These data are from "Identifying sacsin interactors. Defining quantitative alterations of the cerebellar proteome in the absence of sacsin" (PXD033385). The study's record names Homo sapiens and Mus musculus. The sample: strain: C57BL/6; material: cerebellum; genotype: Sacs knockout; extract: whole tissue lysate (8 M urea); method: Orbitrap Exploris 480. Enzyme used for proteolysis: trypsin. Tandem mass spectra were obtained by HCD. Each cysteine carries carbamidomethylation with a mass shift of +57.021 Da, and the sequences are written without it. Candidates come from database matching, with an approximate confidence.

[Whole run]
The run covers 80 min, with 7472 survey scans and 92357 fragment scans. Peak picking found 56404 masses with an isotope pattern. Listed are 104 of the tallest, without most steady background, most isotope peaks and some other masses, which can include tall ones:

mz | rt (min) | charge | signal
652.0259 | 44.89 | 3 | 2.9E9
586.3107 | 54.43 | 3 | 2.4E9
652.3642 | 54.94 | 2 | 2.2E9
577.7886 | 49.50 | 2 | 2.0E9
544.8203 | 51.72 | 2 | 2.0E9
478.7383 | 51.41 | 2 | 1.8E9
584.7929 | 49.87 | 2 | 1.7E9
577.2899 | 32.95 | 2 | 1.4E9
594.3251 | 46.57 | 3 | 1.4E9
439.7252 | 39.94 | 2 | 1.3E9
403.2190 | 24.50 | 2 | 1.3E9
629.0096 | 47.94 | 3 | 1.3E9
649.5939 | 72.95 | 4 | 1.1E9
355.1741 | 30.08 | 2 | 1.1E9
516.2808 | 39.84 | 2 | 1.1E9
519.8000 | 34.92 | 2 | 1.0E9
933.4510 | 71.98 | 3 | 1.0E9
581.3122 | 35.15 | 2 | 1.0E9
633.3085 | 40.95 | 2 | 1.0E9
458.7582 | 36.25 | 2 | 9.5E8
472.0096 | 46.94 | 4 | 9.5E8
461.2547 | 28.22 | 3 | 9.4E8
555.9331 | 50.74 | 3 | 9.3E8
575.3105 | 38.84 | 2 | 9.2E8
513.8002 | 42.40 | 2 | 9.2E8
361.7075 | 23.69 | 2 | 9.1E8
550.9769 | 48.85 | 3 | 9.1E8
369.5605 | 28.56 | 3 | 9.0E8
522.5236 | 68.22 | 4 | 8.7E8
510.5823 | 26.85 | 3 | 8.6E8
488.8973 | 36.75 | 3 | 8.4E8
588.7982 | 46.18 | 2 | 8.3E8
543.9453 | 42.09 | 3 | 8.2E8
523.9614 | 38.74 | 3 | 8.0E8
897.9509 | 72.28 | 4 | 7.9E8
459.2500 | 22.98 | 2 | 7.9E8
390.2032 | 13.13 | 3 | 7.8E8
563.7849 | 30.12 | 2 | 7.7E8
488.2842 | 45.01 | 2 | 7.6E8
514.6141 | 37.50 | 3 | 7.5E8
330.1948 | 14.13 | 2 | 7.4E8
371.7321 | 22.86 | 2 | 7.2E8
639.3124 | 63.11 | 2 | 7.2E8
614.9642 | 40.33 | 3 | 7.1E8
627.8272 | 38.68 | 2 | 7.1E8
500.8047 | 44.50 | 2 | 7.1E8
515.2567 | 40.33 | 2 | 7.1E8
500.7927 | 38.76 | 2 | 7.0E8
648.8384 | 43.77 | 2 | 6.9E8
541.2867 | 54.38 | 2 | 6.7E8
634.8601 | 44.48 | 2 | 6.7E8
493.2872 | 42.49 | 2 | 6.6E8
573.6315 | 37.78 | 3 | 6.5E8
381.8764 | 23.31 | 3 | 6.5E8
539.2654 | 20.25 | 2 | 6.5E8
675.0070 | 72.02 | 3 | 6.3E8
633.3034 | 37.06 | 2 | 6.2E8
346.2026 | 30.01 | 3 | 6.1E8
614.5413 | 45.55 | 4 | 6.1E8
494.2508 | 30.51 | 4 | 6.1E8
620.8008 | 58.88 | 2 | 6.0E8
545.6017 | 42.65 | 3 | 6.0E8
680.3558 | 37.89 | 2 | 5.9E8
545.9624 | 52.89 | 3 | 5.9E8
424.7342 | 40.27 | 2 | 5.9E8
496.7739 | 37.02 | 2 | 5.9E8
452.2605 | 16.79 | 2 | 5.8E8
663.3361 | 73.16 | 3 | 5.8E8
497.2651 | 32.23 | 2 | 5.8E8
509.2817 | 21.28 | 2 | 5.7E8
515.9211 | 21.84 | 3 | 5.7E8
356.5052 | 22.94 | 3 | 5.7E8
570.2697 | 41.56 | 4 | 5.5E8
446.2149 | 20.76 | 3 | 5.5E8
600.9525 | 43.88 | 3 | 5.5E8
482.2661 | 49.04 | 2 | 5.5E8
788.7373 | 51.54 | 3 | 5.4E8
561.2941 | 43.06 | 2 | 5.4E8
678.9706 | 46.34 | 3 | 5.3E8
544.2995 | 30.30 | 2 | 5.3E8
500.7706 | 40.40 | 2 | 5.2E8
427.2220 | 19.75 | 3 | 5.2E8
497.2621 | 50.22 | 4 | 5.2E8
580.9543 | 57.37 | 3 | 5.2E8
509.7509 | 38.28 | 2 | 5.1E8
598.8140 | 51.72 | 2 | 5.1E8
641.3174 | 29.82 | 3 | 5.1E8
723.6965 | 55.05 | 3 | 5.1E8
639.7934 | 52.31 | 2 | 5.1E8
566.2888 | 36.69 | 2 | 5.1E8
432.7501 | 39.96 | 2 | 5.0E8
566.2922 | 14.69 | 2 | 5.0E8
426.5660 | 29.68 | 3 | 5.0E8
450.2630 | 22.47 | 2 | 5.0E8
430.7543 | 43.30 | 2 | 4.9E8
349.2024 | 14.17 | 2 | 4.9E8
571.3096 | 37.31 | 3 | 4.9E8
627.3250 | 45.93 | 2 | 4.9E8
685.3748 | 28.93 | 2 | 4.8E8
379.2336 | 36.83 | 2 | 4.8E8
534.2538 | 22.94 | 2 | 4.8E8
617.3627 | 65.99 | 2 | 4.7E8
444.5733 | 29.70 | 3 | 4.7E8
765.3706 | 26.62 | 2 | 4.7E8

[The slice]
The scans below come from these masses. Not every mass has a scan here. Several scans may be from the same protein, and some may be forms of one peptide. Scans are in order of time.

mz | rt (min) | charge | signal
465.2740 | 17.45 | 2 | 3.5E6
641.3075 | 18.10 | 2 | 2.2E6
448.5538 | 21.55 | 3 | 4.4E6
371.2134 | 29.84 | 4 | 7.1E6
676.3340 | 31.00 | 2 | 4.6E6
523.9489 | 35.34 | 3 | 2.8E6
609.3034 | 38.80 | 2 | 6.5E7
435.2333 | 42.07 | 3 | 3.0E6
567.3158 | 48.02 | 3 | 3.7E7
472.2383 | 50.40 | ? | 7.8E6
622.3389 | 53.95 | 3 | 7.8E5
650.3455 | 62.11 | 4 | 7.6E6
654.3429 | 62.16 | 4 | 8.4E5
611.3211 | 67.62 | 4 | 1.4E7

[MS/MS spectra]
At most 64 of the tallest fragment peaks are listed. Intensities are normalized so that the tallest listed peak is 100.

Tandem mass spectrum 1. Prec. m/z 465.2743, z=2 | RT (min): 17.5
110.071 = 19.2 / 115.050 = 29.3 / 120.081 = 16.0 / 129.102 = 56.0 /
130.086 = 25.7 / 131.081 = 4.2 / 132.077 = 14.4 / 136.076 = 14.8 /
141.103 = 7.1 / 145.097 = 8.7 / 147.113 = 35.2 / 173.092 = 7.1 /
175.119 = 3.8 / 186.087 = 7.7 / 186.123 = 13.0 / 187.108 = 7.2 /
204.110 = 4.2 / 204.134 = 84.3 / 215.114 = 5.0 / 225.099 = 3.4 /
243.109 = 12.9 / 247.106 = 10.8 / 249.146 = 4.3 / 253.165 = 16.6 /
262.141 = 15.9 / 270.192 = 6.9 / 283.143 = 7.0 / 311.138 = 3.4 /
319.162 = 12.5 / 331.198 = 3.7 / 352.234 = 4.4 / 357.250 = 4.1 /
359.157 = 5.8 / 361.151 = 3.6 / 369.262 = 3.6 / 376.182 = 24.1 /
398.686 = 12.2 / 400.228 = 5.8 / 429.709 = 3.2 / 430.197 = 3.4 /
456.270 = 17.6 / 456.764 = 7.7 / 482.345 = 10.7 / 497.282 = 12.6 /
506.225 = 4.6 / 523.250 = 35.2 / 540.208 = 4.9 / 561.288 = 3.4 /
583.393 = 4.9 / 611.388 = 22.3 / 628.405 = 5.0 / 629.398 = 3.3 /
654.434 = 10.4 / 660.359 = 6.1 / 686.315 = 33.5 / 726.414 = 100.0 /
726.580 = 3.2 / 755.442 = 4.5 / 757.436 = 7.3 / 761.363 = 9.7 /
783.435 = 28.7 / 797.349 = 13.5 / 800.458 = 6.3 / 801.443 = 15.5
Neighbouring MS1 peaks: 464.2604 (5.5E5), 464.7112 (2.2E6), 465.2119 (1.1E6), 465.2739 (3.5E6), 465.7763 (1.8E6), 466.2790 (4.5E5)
Interpreted peaks:
* 147.113 = y1 +K
* 204.134 = y2 +G
* 319.162 = y3 +D
* 561.288 = y5 +LE
* 660.359 = y6 +V
* 270.192 = b2 +LR
* 369.262 = b3 +V
* 482.345 = b4 +L
* 611.388 = b5 +E
* 726.414 = b6 +D
* 783.435 = b7 +G
* 129.102 = y1-H2O
* 130.086 = y1-NH3
* 186.123 = y2-H2O
* 187.108 = y2-NH3
* 430.197 = y4-H2O
* 253.165 = b2-NH3
* 352.234 = b3-NH3
* 583.393 = a5
* 755.442 = a7
* 456.270 = parent-H2O++
* 456.764 = parent-NH3++
Sequences that fit: {"LRVLEDGK": "99%"}

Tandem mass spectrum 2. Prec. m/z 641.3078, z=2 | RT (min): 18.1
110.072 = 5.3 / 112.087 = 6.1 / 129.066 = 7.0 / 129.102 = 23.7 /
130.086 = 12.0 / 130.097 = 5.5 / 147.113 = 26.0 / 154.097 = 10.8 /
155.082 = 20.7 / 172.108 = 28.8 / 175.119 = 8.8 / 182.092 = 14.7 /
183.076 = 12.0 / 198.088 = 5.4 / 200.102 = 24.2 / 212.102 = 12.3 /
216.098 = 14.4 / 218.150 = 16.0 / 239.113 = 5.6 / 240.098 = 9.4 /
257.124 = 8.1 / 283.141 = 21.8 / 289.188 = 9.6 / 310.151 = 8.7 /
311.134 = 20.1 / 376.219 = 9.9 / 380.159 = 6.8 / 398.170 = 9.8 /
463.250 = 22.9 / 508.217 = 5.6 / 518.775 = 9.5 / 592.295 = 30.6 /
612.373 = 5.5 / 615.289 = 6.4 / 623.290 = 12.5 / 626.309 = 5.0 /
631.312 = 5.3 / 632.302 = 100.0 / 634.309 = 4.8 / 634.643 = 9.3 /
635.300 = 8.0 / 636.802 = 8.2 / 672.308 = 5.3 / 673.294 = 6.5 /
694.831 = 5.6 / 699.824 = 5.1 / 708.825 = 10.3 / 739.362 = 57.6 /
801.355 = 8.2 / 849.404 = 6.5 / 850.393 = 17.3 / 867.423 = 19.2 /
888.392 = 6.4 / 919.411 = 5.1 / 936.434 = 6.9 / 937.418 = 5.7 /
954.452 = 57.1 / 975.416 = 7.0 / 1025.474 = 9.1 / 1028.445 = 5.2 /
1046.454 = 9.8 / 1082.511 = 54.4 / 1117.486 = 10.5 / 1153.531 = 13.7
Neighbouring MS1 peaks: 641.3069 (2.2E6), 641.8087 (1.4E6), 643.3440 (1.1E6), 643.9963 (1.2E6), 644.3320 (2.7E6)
Interpreted peaks:
* 147.113 = y1 +K
* 218.150 = y2 +A
* 289.188 = y3 +A
* 376.219 = y4 +S
* 463.250 = y5 +S
* 592.295 = y6 +E
* 739.362 = y7 +F
* 867.423 = y8 +Q
* 954.452 = y9 +S
* 1025.474 = y10 +A
* 1082.511 = y11 +G
* 1153.531 = y12 +A
* 200.102 = b2 +QA
* 257.124 = b3 +G
* 129.102 = y1-H2O
* 130.086 = y1-NH3
* 849.404 = y8-H2O
* 850.393 = y8-NH3
* 936.434 = y9-H2O
* 937.418 = y9-NH3
* 182.092 = b2-H2O
* 183.076 = b2-NH3
* 239.113 = b3-H2O
* 240.098 = b3-NH3
* 310.151 = b4-H2O
* 311.134 = b4-NH3
* 398.170 = b5-NH3
* 672.308 = b7-H2O
* 673.294 = b7-NH3
* 801.355 = b8-H2O
* 888.392 = b9-H2O
* 975.416 = b10-H2O
* 1046.454 = b11-H2O
* 1117.486 = b12-H2O
* 172.108 = a2
* 632.302 = parent-H2O++
* 129.066 = int AG
* 198.088 = int SQ-H2O
* 216.098 = int SQ
Sequences that fit: {"QAGASQFESSAAK": "99%"}

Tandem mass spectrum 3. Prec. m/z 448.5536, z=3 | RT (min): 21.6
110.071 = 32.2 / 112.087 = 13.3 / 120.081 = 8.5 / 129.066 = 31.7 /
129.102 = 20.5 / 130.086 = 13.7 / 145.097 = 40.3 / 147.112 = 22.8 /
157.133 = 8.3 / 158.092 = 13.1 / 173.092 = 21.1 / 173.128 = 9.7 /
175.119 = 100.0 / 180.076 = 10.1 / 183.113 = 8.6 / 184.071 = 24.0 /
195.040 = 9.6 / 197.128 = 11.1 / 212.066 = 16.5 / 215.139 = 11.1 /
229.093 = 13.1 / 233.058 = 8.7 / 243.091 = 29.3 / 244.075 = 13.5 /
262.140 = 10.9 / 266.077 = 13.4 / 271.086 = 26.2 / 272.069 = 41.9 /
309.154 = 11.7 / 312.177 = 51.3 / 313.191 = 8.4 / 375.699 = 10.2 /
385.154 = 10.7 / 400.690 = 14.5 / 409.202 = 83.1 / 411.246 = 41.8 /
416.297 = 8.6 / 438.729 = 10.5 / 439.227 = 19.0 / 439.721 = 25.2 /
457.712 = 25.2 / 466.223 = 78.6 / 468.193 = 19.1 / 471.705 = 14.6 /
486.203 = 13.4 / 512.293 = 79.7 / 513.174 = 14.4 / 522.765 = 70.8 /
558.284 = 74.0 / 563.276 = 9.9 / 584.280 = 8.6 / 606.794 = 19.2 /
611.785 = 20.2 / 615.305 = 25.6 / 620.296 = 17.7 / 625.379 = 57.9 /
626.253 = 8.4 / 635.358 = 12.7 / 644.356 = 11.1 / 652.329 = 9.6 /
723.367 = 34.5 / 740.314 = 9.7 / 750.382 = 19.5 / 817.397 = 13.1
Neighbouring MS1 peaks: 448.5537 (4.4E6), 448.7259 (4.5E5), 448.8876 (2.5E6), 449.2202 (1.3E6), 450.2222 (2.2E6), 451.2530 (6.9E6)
Interpreted peaks:
* 175.119 = y1 +R
* 817.397 = y6
* 409.202 = y6++
* 466.223 = y7++ +N
* 522.765 = y8++ +L
* 558.284 = y9++ +A
* 615.305 = y10++ +N
* 229.093 = b2 +NN
* 158.092 = y1-NH3
* 400.690 = y6-NH3++
* 457.712 = y7-NH3++
* 606.794 = y10-NH3++
* 212.066 = b2-NH3
* 112.087 = R-NH3 immonium
Sequences that fit: {"NNALNPEEMRR": "99%"}

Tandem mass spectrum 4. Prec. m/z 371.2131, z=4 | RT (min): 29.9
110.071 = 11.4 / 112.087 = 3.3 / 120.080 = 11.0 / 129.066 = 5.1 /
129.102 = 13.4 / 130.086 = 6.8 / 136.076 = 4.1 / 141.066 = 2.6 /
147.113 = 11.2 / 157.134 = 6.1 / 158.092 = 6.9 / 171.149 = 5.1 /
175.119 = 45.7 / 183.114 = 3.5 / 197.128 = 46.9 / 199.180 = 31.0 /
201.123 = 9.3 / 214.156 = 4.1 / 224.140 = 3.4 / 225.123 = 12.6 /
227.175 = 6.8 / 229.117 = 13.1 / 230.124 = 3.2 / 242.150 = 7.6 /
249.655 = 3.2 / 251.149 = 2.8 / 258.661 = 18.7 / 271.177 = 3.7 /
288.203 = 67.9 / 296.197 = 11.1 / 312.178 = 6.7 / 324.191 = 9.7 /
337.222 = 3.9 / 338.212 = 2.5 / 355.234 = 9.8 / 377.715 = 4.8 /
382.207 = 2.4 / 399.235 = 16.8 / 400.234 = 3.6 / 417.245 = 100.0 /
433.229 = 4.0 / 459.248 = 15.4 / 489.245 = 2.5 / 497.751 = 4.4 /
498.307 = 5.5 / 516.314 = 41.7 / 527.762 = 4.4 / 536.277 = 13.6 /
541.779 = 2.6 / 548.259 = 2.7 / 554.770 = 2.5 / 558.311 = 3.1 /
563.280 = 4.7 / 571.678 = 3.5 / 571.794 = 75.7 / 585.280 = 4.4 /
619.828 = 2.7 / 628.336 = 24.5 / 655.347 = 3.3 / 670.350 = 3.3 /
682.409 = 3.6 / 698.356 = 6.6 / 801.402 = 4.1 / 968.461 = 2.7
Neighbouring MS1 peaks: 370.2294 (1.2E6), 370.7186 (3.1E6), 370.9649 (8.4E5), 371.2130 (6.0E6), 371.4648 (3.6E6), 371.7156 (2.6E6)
Interpreted peaks:
* 175.119 = y1 +R
* 312.178 = y2 +H
* 459.248 = y3 +F
* 230.124 = y3++
* 558.311 = y4 +V
* 801.402 = y6 +NE
* 536.277 = y8++ +NR
* 571.794 = y9++ +A
* 628.336 = y10++ +L
* 227.175 = b2 +IL
* 158.092 = y1-NH3
* 527.762 = y8-NH3++
* 563.280 = y9-NH3++
* 619.828 = y10-NH3++
* 199.180 = a2
* 110.071 = H immonium
* 112.087 = R-NH3 immonium
* 120.080 = F immonium
Sequences that fit: {"ILLANRNEVFHR": "99%"}

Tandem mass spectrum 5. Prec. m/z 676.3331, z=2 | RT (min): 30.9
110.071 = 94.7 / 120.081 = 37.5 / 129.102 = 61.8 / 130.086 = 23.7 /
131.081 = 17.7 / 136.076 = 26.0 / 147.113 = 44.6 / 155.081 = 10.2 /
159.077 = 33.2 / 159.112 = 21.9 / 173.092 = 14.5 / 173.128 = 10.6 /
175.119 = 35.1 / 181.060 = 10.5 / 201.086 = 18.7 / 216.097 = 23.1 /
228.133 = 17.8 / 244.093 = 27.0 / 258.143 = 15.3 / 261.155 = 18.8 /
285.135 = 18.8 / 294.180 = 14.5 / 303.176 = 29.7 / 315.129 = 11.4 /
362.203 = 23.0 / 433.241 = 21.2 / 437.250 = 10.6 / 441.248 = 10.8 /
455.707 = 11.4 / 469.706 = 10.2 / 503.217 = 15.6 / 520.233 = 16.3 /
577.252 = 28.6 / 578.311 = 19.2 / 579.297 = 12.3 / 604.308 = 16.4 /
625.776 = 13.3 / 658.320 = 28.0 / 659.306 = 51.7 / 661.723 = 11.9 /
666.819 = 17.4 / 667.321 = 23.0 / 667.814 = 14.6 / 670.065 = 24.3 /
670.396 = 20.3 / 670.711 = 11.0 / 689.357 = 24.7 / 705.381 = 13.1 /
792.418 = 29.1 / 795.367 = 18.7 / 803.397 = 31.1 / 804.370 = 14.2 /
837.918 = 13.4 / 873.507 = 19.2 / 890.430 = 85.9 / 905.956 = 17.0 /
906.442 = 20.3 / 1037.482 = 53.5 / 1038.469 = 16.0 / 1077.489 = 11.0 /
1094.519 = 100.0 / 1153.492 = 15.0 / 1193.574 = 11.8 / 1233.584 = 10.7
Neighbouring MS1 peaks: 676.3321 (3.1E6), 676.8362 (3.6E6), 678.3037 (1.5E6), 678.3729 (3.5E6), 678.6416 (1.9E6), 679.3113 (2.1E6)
Interpreted peaks:
* 175.119 = y1 +R
* 303.176 = y2 +Q
* 689.357 = y6
* 803.397 = y7 +N
* 890.430 = y8 +S
* 1094.519 = y10 +GF
* 1193.574 = y11 +V
* 159.077 = b2 +SA
* 258.143 = b3 +V
* 1077.489 = y10-NH3
* 131.081 = a2
* 667.321 = parent-H2O++
* 667.814 = parent-NH3++
* 228.133 = int AVG
* 120.081 = F immonium
Sequences that fit: {"SAVGFSNGSLEQR": "99%"}

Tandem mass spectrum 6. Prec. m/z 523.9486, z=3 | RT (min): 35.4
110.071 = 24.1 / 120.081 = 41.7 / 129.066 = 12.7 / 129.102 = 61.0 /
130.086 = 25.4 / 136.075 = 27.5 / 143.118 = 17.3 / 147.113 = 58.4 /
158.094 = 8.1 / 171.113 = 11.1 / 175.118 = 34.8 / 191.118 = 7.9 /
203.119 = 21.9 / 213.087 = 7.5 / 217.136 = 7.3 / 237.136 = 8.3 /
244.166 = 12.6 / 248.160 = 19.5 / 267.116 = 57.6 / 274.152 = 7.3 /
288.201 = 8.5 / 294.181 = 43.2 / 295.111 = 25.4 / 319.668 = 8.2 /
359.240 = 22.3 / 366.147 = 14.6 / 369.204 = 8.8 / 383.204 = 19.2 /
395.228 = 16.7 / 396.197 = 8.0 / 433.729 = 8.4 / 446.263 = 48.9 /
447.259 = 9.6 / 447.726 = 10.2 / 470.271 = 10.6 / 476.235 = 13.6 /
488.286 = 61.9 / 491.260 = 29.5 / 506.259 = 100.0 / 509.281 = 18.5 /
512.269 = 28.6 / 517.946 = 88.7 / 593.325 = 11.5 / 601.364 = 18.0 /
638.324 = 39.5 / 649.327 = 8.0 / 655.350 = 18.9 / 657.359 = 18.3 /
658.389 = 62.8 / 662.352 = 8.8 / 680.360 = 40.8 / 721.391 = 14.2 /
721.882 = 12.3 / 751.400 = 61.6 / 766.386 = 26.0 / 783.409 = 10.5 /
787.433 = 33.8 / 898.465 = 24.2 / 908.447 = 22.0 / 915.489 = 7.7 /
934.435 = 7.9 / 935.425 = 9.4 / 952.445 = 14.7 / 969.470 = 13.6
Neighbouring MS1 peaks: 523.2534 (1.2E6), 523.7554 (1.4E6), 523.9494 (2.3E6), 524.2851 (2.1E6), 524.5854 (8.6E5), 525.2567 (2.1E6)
Interpreted peaks:
* 175.118 = y1 +R
* 288.201 = y2 +L
* 359.240 = y3 +A
* 488.286 = y4 +E
* 601.364 = y5 +L
* 658.389 = y6 +G
* 787.433 = y7 +E
* 915.489 = y8 +Q
* 657.359 = y11++ +RLE
* 721.391 = y12++ +Q
* 655.350 = b5
* 783.409 = b6 +Q
* 969.470 = b8 +EG
* 158.094 = y1-NH3
* 470.271 = y4-H2O
* 898.465 = y8-NH3
* 396.197 = b3-NH3
* 509.281 = b4-NH3
* 638.324 = b5-NH3
* 319.668 = b5-NH3++
* 766.386 = b6-NH3
* 383.204 = b6-H2O++
* 447.726 = b7-H2O++
* 952.445 = b8-NH3
* 476.235 = b8-H2O++
* 517.946 = parent-H2O+++
Sequences that fit: {"QQRLEQEGLEALR": "99%"}
Apparently also in the isolation window: M[+15.9949]FASFPTTK/2 at m/z 523.25, with y1 147.113, y2 248.160, b2 295.111, b3 366.147, y4 446.263, y5 593.325, y6 680.360, y7 751.400

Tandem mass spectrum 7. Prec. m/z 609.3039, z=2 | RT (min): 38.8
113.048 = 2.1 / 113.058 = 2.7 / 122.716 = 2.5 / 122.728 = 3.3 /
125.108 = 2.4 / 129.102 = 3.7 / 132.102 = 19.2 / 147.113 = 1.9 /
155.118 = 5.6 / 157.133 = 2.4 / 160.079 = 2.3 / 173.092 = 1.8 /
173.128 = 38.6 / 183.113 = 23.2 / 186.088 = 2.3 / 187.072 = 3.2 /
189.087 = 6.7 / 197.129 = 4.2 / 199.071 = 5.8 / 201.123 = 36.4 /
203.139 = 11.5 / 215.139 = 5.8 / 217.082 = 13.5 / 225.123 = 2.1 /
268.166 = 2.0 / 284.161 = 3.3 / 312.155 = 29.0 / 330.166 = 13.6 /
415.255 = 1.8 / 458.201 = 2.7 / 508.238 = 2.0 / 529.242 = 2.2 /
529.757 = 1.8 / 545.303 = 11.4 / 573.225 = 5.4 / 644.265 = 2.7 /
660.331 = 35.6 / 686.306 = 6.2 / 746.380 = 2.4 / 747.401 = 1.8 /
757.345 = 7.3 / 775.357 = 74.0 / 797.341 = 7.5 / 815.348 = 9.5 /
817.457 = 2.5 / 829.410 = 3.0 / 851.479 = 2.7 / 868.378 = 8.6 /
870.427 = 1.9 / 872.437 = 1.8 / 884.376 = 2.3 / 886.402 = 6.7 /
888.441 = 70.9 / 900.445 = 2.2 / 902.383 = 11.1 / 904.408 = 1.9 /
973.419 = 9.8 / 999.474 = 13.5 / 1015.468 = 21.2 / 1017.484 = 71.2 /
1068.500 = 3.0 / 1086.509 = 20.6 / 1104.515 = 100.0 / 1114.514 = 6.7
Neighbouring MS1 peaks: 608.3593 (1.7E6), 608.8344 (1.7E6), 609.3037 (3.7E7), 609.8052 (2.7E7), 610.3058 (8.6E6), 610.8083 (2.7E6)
Interpreted peaks:
* 132.102 = y1 +L
* 203.139 = y2 +A
* 545.303 = y5 +RAD
* 660.331 = y6 +D
* 775.357 = y7 +D
* 888.441 = y8 +L
* 1017.484 = y9 +E
* 1104.515 = y10 +S
* 201.123 = b2 +LS
* 330.166 = b3 +E
* 829.410 = b7
* 900.445 = b8 +A
* 1015.468 = b9 +D
* 508.238 = b9++
* 1086.509 = b10 +A
* 757.345 = y7-H2O
* 870.427 = y8-H2O
* 999.474 = y9-H2O
* 183.113 = b2-H2O
* 312.155 = b3-H2O
* 1068.500 = b10-H2O
* 173.128 = a2
* 187.072 = int AD
* 189.087 = int SE-CO
* 199.071 = int SE-H2O
* 217.082 = int SE
* 458.201 = int DDRA
Sequences that fit: {"LSELDDRADAL": "99%"}

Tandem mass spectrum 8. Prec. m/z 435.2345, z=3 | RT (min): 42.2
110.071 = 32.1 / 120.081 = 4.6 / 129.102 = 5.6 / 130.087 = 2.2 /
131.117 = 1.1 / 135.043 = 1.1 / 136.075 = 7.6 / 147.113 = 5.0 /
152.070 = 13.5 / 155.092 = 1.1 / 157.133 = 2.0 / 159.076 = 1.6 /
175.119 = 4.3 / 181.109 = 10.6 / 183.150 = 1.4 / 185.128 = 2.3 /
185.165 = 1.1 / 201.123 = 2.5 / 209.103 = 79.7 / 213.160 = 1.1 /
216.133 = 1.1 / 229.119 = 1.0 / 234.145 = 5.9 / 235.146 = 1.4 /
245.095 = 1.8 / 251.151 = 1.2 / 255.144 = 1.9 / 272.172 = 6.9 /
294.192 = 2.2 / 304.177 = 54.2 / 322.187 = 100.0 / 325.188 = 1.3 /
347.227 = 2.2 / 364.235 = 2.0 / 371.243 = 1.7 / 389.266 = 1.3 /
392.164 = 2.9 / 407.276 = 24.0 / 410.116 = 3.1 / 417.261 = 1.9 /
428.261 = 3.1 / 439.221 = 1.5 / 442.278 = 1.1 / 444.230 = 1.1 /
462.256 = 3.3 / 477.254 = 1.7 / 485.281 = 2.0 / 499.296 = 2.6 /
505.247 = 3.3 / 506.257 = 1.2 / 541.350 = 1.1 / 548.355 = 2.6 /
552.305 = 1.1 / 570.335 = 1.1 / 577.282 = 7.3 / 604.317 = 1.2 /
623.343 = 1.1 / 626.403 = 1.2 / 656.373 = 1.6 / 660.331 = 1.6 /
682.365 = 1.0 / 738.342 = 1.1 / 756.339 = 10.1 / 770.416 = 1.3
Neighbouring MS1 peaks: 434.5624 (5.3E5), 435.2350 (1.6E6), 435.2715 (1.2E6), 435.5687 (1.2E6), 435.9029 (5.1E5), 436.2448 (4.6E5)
Interpreted peaks:
* 175.119 = y1 +R
* 272.172 = y2 +P
* 371.243 = y3 +V
* 485.281 = y4 +N
* 245.095 = b2 +PM[+15.9949]
* 392.164 = b3 +F
* 505.247 = b4 +I
* 604.317 = b5 +V
* 255.144 = y2-NH3
* 682.365 = y6-H2O
* 477.254 = a4
* 120.081 = F immonium
Sequences that fit: {"PM[+15.9949]FIVNTNVPR": "30%", "P[+15.9949]MFIVNTNVPR": "5%"}

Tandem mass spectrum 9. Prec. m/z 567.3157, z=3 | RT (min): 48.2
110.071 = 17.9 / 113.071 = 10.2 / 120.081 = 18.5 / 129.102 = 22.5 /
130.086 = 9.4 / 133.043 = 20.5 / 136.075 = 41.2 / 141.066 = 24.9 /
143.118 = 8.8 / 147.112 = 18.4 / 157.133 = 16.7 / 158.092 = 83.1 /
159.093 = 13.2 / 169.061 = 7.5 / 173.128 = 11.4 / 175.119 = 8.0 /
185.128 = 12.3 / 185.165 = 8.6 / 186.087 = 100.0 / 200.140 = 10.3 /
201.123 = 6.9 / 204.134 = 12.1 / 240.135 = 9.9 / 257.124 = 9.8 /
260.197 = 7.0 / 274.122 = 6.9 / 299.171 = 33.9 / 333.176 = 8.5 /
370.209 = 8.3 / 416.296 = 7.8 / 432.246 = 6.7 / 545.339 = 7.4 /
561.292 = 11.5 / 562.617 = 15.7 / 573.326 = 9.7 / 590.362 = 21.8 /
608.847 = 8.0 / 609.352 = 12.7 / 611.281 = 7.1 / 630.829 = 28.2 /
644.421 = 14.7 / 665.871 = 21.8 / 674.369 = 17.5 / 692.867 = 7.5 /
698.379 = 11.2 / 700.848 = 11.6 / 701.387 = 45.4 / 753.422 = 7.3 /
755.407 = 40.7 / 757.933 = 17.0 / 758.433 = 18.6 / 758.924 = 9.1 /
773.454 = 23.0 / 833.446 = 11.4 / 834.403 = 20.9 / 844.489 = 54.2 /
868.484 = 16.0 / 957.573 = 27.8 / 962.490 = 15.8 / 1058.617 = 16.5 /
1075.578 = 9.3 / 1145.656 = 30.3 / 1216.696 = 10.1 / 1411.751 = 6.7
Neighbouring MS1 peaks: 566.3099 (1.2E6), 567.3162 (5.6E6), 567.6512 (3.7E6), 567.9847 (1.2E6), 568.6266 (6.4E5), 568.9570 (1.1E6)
Interpreted peaks:
* 147.112 = y1 +K
* 260.197 = y2 +L
* 416.296 = y3 +R
* 545.339 = y4 +E
* 773.454 = y6 +EV
* 844.489 = y7 +A
* 957.573 = y8 +L
* 1058.617 = y9 +T
* 1145.656 = y10 +S
* 573.326 = y10++
* 1216.696 = y11 +A
* 608.847 = y11++
* 665.871 = y12++ +N
* 701.387 = y13++ +A
* 757.933 = y14++ +I
* 186.087 = b2 +NA
* 299.171 = b3 +I
* 370.209 = b4 +A
* 129.102 = y1-H2O
* 130.086 = y1-NH3
* 200.140 = y3-NH3++
* 692.867 = y13-NH3++
* 169.061 = b2-NH3
* 158.092 = a2
* 157.133 = int AI-CO
* 185.128 = int AI
* 257.124 = int ANA
* 758.433 = y14++ M+1
Sequences that fit: {"NAIANASTLAEVERLK": "99%"}

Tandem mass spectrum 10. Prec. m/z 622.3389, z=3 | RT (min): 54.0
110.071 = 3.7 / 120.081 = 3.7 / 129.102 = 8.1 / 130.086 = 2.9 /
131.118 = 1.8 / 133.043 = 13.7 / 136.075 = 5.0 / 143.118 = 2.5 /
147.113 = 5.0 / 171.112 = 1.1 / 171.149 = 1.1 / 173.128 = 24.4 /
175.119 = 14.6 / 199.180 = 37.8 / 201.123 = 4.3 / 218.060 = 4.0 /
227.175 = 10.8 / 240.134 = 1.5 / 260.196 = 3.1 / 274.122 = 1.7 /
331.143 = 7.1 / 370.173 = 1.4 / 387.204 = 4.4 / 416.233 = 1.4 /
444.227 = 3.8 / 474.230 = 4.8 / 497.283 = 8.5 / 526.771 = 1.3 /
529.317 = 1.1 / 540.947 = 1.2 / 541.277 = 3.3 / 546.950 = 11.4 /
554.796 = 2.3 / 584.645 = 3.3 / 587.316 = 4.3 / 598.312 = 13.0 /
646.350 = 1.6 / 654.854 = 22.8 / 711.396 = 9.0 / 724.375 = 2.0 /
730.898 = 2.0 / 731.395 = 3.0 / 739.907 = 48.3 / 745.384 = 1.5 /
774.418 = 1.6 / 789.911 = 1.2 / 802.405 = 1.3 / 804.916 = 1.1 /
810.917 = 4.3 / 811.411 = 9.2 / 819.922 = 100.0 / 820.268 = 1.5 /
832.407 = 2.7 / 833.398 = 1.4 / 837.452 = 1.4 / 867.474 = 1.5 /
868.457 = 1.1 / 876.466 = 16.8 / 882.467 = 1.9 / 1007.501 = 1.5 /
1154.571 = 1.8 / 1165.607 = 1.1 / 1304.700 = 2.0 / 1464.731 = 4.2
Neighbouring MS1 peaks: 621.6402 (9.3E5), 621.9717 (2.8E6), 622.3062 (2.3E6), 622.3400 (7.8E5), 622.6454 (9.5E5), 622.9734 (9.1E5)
Interpreted peaks:
* 175.119 = y1 +R
* 474.230 = y4 +SPD
* 587.316 = y5 +I
* 724.375 = y6 +H
* 837.452 = y7 +L
* 497.283 = y8++ +R
* 554.796 = y9++ +D
* 598.312 = y10++ +S
* 654.854 = y11++ +L
* 711.396 = y12++ +L
* 819.922 = y14++ +CG
* 546.950 = y14+++
* 876.466 = y15++ +L
* 584.645 = y15+++
* 227.175 = b2 +LL
* 387.204 = b3 +C
* 444.227 = b4 +G
* 739.907 = b13++
* 370.173 = y3-NH3
* 810.917 = y14-H2O++
* 811.411 = y14-NH3++
* 730.898 = b13-H2O++
* 731.395 = b13-NH3++
* 199.180 = a2
* 416.233 = a4
* 143.118 = int GL-CO
* 171.112 = int GL
* 173.128 = int LS-CO
* 201.123 = int LS
* 218.060 = int CG
* 274.122 = int LC
* 331.143 = int LCG
* 110.071 = H immonium
* 133.043 = C(cam) immonium
Sequences that fit: {"LLCGLLSDRLHISPDR": "99%"}

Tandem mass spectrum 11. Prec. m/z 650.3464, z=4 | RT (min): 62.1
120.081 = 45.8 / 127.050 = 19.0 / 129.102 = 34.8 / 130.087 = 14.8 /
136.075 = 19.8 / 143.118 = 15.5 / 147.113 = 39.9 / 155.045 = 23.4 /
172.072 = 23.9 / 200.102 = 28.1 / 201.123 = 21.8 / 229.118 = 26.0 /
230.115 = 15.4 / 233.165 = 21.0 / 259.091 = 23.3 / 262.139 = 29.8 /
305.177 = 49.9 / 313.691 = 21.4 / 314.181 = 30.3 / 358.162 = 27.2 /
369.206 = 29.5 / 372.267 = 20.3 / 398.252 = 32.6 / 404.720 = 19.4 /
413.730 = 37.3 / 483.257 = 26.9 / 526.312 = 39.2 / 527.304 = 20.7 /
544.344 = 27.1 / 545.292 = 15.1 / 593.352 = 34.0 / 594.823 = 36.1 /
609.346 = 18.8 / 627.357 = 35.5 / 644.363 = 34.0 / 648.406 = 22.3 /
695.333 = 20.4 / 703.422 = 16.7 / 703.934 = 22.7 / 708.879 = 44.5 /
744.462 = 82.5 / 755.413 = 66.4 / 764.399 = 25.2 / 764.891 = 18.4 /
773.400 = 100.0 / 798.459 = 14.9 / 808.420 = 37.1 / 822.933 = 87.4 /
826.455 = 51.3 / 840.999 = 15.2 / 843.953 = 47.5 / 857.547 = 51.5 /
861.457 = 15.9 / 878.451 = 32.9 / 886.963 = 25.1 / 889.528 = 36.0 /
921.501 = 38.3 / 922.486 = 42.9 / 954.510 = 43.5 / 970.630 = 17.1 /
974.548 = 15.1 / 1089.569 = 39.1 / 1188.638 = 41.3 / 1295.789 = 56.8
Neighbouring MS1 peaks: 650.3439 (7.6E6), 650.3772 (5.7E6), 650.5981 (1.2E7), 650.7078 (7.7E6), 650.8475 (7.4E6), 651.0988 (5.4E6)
Interpreted peaks:
* 147.113 = y1 +K
* 262.139 = y2 +D
* 861.457 = y7
* 974.548 = y8 +I
* 1089.569 = y9 +D
* 545.292 = y9++
* 1188.638 = y10 +V
* 594.823 = y10++
* 644.363 = y11++ +V
* 708.879 = y12++ +E
* 773.400 = y13++ +E
* 822.933 = y14++ +V
* 886.963 = y15++ +Q
* 922.486 = y16++ +A
* 398.252 = b3 +RLQ
* 526.312 = b4 +Q
* 627.357 = b5 +T
* 314.181 = b5++
* 755.413 = b6 +Q
* 826.455 = b7 +A
* 413.730 = b7++
* 954.510 = b8 +Q
* 129.102 = y1-H2O
* 130.087 = y1-NH3
* 764.399 = y13-H2O++
* 764.891 = y13-NH3++
* 878.451 = y15-NH3++
* 609.346 = b5-H2O
* 305.177 = b5-H2O++
* 369.206 = b6-H2O++
* 404.720 = b7-H2O++
* 798.459 = a7
* 200.102 = int QA
* 201.123 = int VE-CO
* 229.118 = int VE
* 230.115 = int QT
* 259.091 = int EE
* 358.162 = int VEE
Sequences that fit: {"RLQQTQAQVEEVVDIMRVNVDK": "99%"}
Apparently also in the isolation window: GNPSGIQPDLLISLTAPKK/3 at m/z 650.37, with b2 172.072, y5 544.344, y7 744.462, y8 857.547, y9 970.630, y12 1295.789

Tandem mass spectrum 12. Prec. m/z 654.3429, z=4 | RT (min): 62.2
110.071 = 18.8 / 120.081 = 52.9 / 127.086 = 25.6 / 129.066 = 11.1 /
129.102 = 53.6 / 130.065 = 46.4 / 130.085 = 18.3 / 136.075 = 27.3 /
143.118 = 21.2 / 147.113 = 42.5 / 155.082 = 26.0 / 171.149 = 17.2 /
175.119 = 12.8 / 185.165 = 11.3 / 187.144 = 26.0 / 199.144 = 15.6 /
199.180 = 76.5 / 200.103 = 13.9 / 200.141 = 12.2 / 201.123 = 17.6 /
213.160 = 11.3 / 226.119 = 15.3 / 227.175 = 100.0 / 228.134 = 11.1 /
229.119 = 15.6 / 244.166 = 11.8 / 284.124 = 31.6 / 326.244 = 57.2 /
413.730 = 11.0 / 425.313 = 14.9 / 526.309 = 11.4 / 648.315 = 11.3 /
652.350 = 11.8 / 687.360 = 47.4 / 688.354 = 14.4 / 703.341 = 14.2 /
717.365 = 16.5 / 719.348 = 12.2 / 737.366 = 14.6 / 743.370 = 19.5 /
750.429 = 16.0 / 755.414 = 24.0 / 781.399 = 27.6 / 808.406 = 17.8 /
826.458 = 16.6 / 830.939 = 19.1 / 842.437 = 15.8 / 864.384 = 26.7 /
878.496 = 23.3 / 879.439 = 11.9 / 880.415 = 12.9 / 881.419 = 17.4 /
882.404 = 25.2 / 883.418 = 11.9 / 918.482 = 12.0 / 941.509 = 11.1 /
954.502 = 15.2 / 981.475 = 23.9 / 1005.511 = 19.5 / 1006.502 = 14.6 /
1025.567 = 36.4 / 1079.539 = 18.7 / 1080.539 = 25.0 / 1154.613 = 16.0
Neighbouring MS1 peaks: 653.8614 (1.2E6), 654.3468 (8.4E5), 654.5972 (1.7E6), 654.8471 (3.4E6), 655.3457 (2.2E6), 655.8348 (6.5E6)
Relative to scan 11, this peptide measures about 15.99 Da heavier. The peaks in common include that scan's b4, b6, b7, b7++, b8 and y1. Moved by the same mass, divided by the ion's charge: scan 11's y11++ to 652.350, y13++ to 781.399, y14++ to 830.939.
Interpreted peaks:
* 147.113 = y1 +K
* 652.350 = y11++
* 781.399 = y13++ +EE
* 830.939 = y14++ +V
* 526.309 = b4
* 755.414 = b6 +TQ
* 826.458 = b7 +A
* 413.730 = b7++
* 954.502 = b8 +Q
* 129.102 = y1-H2O
* 130.085 = y1-NH3
* 127.086 = b2-NH3++
Sequences that fit: {"RLQQTQAQVEEVVDIM[+15.9949]RVNVDK": "90%"}

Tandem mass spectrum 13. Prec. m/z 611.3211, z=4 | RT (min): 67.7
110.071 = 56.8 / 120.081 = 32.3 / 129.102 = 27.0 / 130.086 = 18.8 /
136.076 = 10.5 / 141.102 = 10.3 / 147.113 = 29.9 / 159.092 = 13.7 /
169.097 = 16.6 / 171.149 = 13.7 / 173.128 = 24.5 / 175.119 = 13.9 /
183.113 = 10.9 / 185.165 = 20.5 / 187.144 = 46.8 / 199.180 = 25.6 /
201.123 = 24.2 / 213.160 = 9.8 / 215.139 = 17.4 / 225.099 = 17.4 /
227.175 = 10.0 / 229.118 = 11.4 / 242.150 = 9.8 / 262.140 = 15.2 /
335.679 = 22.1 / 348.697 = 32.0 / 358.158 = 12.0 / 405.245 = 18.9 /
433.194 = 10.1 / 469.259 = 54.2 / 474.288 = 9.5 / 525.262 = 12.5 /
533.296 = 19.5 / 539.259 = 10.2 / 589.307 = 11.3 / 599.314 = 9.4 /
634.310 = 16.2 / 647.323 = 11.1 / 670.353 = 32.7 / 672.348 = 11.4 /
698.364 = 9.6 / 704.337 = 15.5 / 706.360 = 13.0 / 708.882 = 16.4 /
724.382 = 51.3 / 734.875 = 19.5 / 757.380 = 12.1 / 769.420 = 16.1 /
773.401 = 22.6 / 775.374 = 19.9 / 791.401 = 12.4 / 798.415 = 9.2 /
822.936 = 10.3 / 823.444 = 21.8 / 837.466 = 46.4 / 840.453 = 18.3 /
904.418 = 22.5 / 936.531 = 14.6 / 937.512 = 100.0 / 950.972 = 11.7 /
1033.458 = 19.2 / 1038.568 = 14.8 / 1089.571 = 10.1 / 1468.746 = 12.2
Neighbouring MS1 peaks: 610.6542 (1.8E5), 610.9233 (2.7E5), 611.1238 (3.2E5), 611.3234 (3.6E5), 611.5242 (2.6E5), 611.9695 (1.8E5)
Compared with scan 11, this peptide measures about 156.10 Da lighter. The peaks in common include that scan's y1, y2, y9, y12++, y13++ and y14++. Moved by the same mass: scan 11's b3 to 242.150 (b2 here), b6 to 599.314 (b5 here), b7 to 670.353 (b6 here), b8 to 798.415 (b7 here).
Interpreted peaks:
* 147.113 = y1 +K
* 262.140 = y2 +D
* 1089.571 = y9
* 708.882 = y12++ +EVV
* 773.401 = y13++ +E
* 822.936 = y14++ +V
* 242.150 = b2 +LQ
* 599.314 = b5 +QTQ
* 670.353 = b6 +A
* 798.415 = b7 +Q
* 1468.746 = b13
* 129.102 = y1-H2O
* 130.086 = y1-NH3
Sequences that fit: {"LQQTQAQVEEVVDIMRVNVDK": "99%"}
Apparently also in the isolation window: LLSHCLLVTLASHHPADFTPAVHASLDK/5 at m/z 610.92, with b2 227.175, y5 533.296, b6 724.382, y7 769.420, b7 837.466, y8 840.453, b8 936.531, y9 937.512

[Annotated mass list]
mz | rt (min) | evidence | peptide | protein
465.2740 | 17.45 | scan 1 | LRVLEDGK | Kif2a (or a close relative)
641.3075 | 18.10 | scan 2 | QAGASQFESSAAK | Vamp1
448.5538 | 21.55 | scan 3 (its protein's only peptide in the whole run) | NNALNPEEMRR | Kpna6 (rests on one peptide)
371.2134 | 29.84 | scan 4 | ILLANRNEVFHR | Gcdh
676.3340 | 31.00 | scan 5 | SAVGFSNGSLEQR | Gprc5b
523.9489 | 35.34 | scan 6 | QQRLEQEGLEALR | Scrn2
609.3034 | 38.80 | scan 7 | LSELDDRADAL | Vamp1 (or a close relative)
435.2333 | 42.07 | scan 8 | PM[+15.9949]FIVNTNVPR (only a guess) | Mif, if the peptide is right
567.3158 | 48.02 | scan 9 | NAIANASTLAEVERLK | Snrpa1
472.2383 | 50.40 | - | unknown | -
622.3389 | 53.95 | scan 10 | LLCGLLSDRLHISPDR | Mif
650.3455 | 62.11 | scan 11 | RLQQTQAQVEEVVDIMRVNVDK | Vamp1
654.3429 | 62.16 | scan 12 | RLQQTQAQVEEVVDIM[+15.9949]RVNVDK | Vamp1
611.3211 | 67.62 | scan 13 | LQQTQAQVEEVVDIMRVNVDK | Vamp1

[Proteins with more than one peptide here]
- Scans 2, 7, 11, 12 and 13: 4 peptides of Vesicle-associated membrane protein 1 (Vamp1, Q62442). These scans cover residues 33-54 and 62-85 of its 118 residues. 1 of the peptides could also come from a close relative.